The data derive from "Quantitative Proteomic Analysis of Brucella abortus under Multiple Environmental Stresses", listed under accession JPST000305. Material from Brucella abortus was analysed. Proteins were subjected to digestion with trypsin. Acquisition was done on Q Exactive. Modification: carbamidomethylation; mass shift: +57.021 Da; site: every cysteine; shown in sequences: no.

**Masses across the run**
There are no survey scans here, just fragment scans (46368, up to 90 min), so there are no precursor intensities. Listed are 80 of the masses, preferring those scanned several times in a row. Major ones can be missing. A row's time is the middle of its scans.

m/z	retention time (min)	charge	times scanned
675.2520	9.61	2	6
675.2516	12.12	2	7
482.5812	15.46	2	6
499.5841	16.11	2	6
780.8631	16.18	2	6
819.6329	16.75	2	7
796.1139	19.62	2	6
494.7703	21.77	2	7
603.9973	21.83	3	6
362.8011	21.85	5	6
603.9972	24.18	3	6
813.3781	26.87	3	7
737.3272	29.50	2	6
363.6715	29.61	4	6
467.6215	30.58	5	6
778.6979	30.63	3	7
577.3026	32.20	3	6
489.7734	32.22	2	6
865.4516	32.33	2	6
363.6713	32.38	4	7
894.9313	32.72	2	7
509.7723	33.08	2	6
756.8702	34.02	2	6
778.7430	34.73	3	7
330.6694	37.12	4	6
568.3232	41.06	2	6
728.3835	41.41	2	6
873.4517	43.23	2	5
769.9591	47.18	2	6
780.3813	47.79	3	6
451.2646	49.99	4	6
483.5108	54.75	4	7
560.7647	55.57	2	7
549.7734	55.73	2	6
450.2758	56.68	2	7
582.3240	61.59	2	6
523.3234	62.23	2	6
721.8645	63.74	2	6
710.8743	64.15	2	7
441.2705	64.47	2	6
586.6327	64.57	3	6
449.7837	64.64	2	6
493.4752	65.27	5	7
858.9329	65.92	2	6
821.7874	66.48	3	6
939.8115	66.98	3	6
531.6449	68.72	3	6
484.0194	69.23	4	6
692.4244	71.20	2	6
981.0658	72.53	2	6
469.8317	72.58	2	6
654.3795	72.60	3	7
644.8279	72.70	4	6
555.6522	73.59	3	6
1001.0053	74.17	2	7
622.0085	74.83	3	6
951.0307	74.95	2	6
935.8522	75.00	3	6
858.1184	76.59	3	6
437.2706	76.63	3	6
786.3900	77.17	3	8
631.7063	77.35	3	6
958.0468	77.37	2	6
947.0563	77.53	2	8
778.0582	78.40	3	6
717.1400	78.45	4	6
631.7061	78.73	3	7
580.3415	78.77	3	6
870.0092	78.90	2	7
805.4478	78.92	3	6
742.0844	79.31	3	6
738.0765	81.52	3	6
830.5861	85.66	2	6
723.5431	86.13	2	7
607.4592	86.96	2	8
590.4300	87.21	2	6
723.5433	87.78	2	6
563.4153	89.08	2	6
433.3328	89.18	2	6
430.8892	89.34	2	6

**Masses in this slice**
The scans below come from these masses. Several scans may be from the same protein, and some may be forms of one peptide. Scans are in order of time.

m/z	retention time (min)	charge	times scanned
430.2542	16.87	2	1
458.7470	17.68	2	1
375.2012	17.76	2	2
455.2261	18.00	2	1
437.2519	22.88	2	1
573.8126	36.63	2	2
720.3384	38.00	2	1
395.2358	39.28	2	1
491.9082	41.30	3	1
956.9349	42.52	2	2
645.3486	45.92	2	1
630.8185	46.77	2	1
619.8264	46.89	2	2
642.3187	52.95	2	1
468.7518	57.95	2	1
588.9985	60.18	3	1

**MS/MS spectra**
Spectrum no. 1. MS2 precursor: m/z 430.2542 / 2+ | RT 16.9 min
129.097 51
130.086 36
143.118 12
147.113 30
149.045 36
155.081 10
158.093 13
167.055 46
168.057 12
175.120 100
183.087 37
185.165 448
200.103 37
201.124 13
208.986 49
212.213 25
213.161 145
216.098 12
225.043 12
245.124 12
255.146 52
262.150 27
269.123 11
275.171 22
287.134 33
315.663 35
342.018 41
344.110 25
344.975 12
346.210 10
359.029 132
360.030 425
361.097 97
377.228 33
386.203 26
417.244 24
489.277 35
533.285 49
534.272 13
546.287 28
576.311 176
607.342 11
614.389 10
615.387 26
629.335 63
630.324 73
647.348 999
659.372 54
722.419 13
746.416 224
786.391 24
Match: IVASQVSR
Estimated confidence: 99%
Protein: Corrinoid adenosyltransferase (BruAb1_1951, Q57AS9)
Ion assignments:
y1-NH3 158.09
y1 175.12
a2 185.17
b2 213.16
int SQ 216.10
y2-NH3 245.12
y2 262.15
int ASQ-H2O 269.12
int ASQ 287.13
y6-NH3++ 315.66
int VASQ 386.20
y4 489.28
y5 576.31
y6-H2O 629.34
y6-NH3 630.32
y6 647.35
y7 746.42

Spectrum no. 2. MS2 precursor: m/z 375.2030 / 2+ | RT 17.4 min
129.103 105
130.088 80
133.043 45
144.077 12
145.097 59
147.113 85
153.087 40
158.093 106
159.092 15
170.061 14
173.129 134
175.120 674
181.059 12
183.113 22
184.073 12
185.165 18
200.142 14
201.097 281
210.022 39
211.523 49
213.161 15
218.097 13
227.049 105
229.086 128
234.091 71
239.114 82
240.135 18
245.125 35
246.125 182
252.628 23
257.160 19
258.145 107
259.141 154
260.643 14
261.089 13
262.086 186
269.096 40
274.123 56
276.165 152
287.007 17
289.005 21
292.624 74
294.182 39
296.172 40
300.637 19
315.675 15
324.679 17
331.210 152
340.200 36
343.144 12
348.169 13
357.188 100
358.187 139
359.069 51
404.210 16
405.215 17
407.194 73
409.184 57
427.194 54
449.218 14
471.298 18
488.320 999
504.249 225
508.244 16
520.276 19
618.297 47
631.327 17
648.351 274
Match: no reliable match

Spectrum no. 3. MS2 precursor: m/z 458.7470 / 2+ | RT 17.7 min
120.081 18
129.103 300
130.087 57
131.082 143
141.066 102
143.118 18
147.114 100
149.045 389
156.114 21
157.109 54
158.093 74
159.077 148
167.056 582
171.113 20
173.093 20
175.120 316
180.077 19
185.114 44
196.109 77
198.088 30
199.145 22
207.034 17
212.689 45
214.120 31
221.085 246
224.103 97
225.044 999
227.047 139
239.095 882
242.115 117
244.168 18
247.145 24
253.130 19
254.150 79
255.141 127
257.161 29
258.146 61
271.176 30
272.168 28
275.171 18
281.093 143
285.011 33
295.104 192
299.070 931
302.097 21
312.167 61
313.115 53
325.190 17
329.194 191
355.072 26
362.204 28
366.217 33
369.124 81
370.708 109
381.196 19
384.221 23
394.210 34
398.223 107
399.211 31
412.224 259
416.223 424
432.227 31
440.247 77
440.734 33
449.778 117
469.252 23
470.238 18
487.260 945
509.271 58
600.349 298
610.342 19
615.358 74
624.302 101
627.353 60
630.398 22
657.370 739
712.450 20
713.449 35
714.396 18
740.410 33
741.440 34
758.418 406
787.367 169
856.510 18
Match: GTTGLASGPR
Estimated confidence: 99%
Protein: Corrinoid adenosyltransferase (BruAb1_1951, Q57AS9)
Ion assignments:
a2 131.08
b2-H2O 141.07
y1-H2O 157.11
y1-NH3 158.09
b2 159.08
y1 175.12
b3-H2O 242.12
y3-NH3 312.17
y3 329.19
y8-H2O++ 370.71
b5-H2O 412.22
y4 416.22
y5-H2O 469.25
y5-NH3 470.24
y5 487.26
y6 600.35
y7 657.37
y8-H2O 740.41
y8 758.42

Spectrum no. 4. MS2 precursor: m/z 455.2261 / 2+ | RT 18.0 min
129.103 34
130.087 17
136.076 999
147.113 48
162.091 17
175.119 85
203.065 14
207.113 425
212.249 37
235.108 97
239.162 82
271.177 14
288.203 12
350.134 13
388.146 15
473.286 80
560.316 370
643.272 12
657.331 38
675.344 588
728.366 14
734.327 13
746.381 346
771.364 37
Match: YADSGQLR
Estimated confidence: 99%
Protein: DNA polymerase III, delta prime subunit domain protein (BruAb1_0999, Q57DD5)
Ion assignments:
imm(Y) 136.08
y1 175.12
int DS 203.07
a2 207.11
b2 235.11
y2-NH3 271.18
y2 288.20
b3 350.13
int DSGQ 388.15
y4 473.29
y5 560.32
y6-H2O 657.33
y6 675.34
y7-H2O 728.37
y7 746.38

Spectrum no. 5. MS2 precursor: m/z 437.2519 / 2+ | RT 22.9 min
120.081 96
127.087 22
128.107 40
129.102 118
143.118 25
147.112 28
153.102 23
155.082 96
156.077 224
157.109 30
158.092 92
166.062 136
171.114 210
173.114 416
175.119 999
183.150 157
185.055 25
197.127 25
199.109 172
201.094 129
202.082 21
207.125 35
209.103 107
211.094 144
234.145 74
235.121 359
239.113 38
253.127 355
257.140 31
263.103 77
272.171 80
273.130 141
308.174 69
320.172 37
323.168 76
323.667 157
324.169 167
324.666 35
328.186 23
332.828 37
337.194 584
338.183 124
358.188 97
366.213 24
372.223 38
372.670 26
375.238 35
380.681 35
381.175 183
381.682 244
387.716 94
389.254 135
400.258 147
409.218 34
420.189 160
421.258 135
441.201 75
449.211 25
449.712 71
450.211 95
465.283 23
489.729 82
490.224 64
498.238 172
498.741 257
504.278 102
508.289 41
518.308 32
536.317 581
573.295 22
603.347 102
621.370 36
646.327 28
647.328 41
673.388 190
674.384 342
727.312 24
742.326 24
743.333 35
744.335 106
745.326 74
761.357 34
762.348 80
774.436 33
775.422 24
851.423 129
Match: VTHFLTR
Estimated confidence: 95%
Protein: DNA polymerase III, delta prime subunit domain protein (BruAb1_0999, Q57DD5)
Ion assignments:
imm(F) 120.08
y1-H2O 157.11
y1-NH3 158.09
y1 175.12
b3-H2O 320.17
y5-H2O++ 328.19
y5++ 337.19
b3 338.18
y3-NH3 372.22
y6++ 387.72
y3 389.25
y4-H2O 518.31
y4 536.32
y5 673.39
y6 774.44
Likely co-fragmented peptide: AEAVELSR (2+, m/z 437.74): y3 375.24, y4 504.28, y5 603.35, y6 674.38

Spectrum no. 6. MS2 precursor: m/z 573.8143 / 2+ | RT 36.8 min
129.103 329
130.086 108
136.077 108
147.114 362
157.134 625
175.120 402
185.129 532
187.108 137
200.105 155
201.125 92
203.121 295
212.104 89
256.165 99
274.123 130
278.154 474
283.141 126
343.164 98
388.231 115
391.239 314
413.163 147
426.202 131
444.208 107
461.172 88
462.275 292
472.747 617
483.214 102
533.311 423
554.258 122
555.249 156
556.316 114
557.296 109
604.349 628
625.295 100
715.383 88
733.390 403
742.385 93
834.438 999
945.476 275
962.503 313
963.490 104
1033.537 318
Match: LAQTEAAAIMK
Estimated confidence: 99%
Protein: CobI, precorrin-2 C20-methyltransferase (cobI, Q57CK8)
Ion assignments:
y1-H2O 129.10
y1-NH3 130.09
y1 147.11
a2 157.13
b2 185.13
int AQ 200.11
int AAI 256.17
y2 278.15
int EAAA 343.16
y3 391.24
y4 462.28
y9-H2O++ 472.75
y5 533.31
y6 604.35
y7-H2O 715.38
y7 733.39
y8 834.44
y9-NH3 945.48
y9 962.50
y10 1033.54

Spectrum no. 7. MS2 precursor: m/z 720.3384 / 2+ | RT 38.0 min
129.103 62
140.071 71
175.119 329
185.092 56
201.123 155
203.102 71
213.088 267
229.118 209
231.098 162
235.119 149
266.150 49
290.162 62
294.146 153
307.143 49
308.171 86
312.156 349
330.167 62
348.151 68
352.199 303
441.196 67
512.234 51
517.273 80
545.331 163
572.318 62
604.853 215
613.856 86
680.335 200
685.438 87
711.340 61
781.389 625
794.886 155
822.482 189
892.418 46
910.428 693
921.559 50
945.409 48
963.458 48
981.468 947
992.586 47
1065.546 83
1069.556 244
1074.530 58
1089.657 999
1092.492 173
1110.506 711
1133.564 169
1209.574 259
Match: ETVEAETYNLDR
Estimated confidence: 99%
Protein: DNA polymerase III, delta prime subunit domain protein (BruAb1_0999, Q57DD5)
Ion assignments:
y1 175.12
int TV 201.12
a2 203.10
b2-H2O 213.09
int VE 229.12
b2 231.10
b3-H2O 312.16
b3 330.17
b4-H2O 441.20
b5-H2O 512.23
y4 517.27
y5 680.34
parent-H2O++ 711.34
y6 781.39
y7-H2O 892.42
y7 910.43
y8-H2O 963.46
y8 981.47
y9-H2O 1092.49
y9 1110.51
y10 1209.57
Likely co-fragmented peptide: TLHPAVHGGLLAVR (2+, m/z 720.93): b3 352.20, y7 685.44, y9 921.56, y11 1089.66

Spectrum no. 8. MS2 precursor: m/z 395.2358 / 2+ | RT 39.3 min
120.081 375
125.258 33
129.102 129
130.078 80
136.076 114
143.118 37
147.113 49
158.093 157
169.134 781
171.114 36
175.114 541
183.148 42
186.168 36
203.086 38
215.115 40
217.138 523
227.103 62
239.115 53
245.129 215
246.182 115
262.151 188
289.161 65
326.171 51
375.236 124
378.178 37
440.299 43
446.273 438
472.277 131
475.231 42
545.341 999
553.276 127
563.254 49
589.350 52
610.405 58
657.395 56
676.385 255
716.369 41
Match: LMVALSR
Estimated confidence: 99%
Protein: Corrinoid adenosyltransferase (BruAb1_1951, Q57AS9)
Ion assignments:
int VA-CO 143.12
y1-NH3 158.09
int VA 171.11
a2 217.14
b2 245.13
y2 262.15
y3 375.24
y4 446.27
y5 545.34
y6 676.39

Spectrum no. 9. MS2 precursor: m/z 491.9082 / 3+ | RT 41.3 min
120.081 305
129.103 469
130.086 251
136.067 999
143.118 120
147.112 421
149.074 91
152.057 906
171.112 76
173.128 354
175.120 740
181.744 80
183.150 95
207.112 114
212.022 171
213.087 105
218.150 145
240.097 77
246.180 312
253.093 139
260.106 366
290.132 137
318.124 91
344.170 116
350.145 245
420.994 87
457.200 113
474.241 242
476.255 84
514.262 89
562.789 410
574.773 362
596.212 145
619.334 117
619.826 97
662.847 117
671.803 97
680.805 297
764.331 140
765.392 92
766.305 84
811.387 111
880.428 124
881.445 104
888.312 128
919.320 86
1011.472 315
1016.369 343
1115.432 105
Match: LPDHMDYEQVVK
Estimated confidence: 99%
Protein: CobI, precorrin-2 C20-methyltransferase (cobI, Q57CK8)
Ion assignments:
y1-H2O 129.10
y1-NH3 130.09
y1 147.11
y3++ 173.13
a2 183.15
y2 246.18
int PDH 350.15
y9++ 574.77
int PDHMD 596.21
y11-H2O++ 671.80
y11++ 680.81
y7 880.43
y8 1011.47

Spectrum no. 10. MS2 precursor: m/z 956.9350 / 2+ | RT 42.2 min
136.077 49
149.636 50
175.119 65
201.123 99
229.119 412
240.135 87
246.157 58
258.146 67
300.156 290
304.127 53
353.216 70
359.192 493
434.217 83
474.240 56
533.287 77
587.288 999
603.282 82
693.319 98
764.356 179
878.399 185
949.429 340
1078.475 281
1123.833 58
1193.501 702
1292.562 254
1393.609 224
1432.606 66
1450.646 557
Match: VEAYGTVDEANACVGMAR
Estimated confidence: 99%
Protein: Corrinoid adenosyltransferase (BruAb1_1951, Q57AS9)
Ion assignments:
imm(Y) 136.08
y1 175.12
a2 201.12
b2 229.12
int GTV-H2O 240.14
y2 246.16
int GTV 258.15
b3 300.16
y4 434.22
y5 533.29
b6-H2O 603.28
y6 693.32
y7 764.36
y8 878.40
y9 949.43
y10 1078.48
y11 1193.50
y12 1292.56
y13 1393.61
y14 1450.65

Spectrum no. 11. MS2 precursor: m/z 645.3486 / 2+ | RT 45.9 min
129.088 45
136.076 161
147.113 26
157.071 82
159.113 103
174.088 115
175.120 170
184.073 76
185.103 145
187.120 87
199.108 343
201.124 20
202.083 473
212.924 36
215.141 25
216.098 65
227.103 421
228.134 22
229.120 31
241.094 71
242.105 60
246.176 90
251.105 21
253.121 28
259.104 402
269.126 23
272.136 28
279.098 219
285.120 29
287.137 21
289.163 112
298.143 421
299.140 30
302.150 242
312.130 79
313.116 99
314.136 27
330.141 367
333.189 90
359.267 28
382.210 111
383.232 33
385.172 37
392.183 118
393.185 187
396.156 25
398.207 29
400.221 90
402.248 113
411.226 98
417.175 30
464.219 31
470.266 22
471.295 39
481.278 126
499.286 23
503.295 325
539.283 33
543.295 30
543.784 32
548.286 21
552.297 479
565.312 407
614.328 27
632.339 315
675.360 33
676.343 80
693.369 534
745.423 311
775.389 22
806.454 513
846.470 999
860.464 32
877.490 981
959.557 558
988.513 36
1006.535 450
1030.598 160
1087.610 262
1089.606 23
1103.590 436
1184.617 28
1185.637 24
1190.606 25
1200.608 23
Match: VSPEALQYINR
Estimated confidence: 99%
Protein: Corrinoid adenosyltransferase (BruAb1_1951, Q57AS9)
Ion assignments:
imm(Y) 136.08
a2 159.11
y1 175.12
y2-NH3 272.14
y2 289.16
int PEA 298.14
int SPE 314.14
int SPEA 385.17
y3 402.25
int PEAL 411.23
int PEALQ 539.28
y9-H2O++ 543.30
y9-NH3++ 543.78
y4-NH3 548.29
y9++ 552.30
y4 565.31
y5-NH3 676.34
y5 693.37
y6 806.45
y7-NH3 860.46
y7 877.49
y8 1006.54
y9 1103.59

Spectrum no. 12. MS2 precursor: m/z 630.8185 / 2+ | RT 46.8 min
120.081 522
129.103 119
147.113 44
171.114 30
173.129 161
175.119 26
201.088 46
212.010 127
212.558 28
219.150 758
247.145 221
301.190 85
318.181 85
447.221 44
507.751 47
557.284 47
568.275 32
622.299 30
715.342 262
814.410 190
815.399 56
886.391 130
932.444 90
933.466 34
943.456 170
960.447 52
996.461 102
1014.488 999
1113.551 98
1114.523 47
Match: LGFEMAKSLDK with a sodium ion in place of a proton (+21.982 Da) (unlocalised)
Estimated confidence: 40%
Other candidates: something else (60%)
Protein: MutT/nudix family protein (BruAb1_1485, Q57C21), if the peptide is right
Ion assignments:
imm(F) 120.08
y1-H2O 129.10
y1 147.11
b2 171.11
b3 318.18
b4 447.22
parent-NH3++ 622.30
y7 814.41
y8 943.46
b10 1114.52

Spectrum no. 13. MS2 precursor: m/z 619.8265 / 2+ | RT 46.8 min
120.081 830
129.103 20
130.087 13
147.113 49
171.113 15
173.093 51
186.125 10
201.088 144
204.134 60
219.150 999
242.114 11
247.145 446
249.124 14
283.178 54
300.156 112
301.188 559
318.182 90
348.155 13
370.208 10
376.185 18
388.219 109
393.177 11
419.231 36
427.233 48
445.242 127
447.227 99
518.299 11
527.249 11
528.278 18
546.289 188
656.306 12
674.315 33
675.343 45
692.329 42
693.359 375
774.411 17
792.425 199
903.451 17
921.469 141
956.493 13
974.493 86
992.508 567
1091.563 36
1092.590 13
Match: LGFEMAKSLDK
Estimated confidence: 90%
Protein: MutT/nudix family protein (BruAb1_1485, Q57C21)
Ion assignments:
imm(F) 120.08
y1-H2O 129.10
y1-NH3 130.09
y1 147.11
b2 171.11
b3 318.18
a4 419.23
b4 447.23
y7-H2O 774.41
y7 792.43
y8-H2O 903.45
y8 921.47

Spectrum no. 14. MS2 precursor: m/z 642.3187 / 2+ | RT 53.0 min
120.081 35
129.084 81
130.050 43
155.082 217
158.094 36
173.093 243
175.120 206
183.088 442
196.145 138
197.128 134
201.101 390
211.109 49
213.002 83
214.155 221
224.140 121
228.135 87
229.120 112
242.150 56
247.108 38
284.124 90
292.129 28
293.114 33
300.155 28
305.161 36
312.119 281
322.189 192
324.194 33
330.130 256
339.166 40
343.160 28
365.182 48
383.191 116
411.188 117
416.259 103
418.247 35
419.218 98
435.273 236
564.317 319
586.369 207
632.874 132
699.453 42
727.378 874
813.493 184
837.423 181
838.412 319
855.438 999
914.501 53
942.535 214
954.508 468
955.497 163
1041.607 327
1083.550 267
Match: EAEVQYELFR
Estimated confidence: 99%
Protein: DNA polymerase III, delta prime subunit domain protein (BruAb1_0999, Q57DD5)
Ion assignments:
imm(F) 120.08
y1-NH3 158.09
a2 173.09
y1 175.12
int EV-H2O 211.11
int VQ 228.14
int EV 229.12
int QY 292.13
int YE 293.11
int AEV 300.16
y2-NH3 305.16
b3-H2O 312.12
y2 322.19
b3 330.13
b4-H2O 411.19
y3-NH3 418.25
y6-H2O++ 419.22
y3 435.27
y4 564.32
y5 727.38
y6-H2O 837.42
y6-NH3 838.41
y6 855.44
y7 954.51
y8 1083.55

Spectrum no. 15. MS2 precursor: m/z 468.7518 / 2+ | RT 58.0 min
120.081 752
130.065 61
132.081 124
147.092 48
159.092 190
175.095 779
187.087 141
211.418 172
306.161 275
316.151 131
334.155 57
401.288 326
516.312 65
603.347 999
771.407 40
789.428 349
Match: FWSDLIR
Estimated confidence: 99%
Protein: DNA polymerase III, delta prime subunit domain protein (BruAb1_0999, Q57DD5)
Ion assignments:
imm(F) 120.08
imm(W) 159.09
a2 306.16
int SDL 316.15
b2 334.16
y3 401.29
y4 516.31
y5 603.35
y6 789.43

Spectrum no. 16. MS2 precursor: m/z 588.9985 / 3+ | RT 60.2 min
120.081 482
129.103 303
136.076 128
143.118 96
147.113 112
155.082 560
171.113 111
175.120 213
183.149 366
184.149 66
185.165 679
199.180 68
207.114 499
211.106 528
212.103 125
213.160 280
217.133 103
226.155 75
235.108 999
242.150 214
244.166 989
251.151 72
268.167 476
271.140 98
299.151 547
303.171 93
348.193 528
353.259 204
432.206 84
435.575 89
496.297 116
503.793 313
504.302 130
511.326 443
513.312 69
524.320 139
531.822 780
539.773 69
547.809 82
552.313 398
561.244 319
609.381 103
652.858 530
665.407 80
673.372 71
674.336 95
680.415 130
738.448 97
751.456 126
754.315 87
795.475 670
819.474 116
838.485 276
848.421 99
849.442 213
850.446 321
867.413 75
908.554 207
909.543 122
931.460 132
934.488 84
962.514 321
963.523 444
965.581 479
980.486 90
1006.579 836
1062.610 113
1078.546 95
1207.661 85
Match: SFILPGGSPASAALHLAR
Estimated confidence: 99%
Protein: Corrinoid adenosyltransferase (BruAb1_1951, Q57AS9)
Ion assignments:
imm(F) 120.08
y1 175.12
a2 207.11
int PGG 212.10
b2 235.11
b3 348.19
y4 496.30
y10++ 503.79
y5 609.38
y14++ 652.86
y6 680.42
y7 751.46
y8 838.49
y9 909.54
y10 1006.58
y13 1207.66
Likely co-fragmented peptide: LPGLGGGLPGLPK (2+, m/z 588.36): y1 147.11, y2 244.17, b3 268.17, y5 511.33, b7 552.31, y8 738.45, y9 795.48, b10 819.47, y10 908.55, y11 965.58

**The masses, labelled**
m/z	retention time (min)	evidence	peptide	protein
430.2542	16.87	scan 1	IVASQVSR	Corrinoid adenosyltransferase (Q57AS9)
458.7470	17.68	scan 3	GTTGLASGPR	Corrinoid adenosyltransferase (Q57AS9)
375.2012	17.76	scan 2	unknown	-
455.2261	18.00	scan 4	YADSGQLR	DNA polymerase III, delta prime subunit domain protein (Q57DD5)
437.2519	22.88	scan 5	VTHFLTR	DNA polymerase III, delta prime subunit domain protein (Q57DD5)
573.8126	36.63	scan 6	LAQTEAAAIMK	cobI
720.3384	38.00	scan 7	ETVEAETYNLDR	DNA polymerase III, delta prime subunit domain protein (Q57DD5)
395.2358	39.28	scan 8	LMVALSR	Corrinoid adenosyltransferase (Q57AS9)
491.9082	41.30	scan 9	LPDHMDYEQVVK	cobI
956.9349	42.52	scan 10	VEAYGTVDEANACVGMAR	Corrinoid adenosyltransferase (Q57AS9)
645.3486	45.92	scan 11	VSPEALQYINR	Corrinoid adenosyltransferase (Q57AS9)
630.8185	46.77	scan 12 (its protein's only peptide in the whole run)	LGFEMAKSLDK with a sodium ion in place of a proton (+21.982 Da); the site is not settled (only a guess)	MutT/nudix family protein (Q57C21), if the peptide is right (rests on one peptide)
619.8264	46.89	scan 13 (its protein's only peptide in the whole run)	LGFEMAKSLDK	MutT/nudix family protein (Q57C21) (rests on one peptide)
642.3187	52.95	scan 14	EAEVQYELFR	DNA polymerase III, delta prime subunit domain protein (Q57DD5)
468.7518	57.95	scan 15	FWSDLIR	DNA polymerase III, delta prime subunit domain protein (Q57DD5)
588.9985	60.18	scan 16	SFILPGGSPASAALHLAR	Corrinoid adenosyltransferase (Q57AS9)

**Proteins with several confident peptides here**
- Scans 1, 3, 8, 10, 11 and 16: 6 peptides of Corrinoid adenosyltransferase (BruAb1_1951, Q57AS9). These scans cover residues 15-24, 32-49, 95-102, 119-136, 145-151 and 157-167 of its 195 residues.
- Scans 4, 5, 7, 14 and 15: 5 peptides of DNA polymerase III, delta prime subunit domain protein (BruAb1_0999, Q57DD5). These scans cover residues 130-136, 279-288, 302-309 and 317-335 of its 360 residues.
- Scans 6 and 9: 2 peptides of CobI, precorrin-2 C20-methyltransferase (cobI, Q57CK8). These scans cover residues 72-83 and 173-183 of its 244 residues.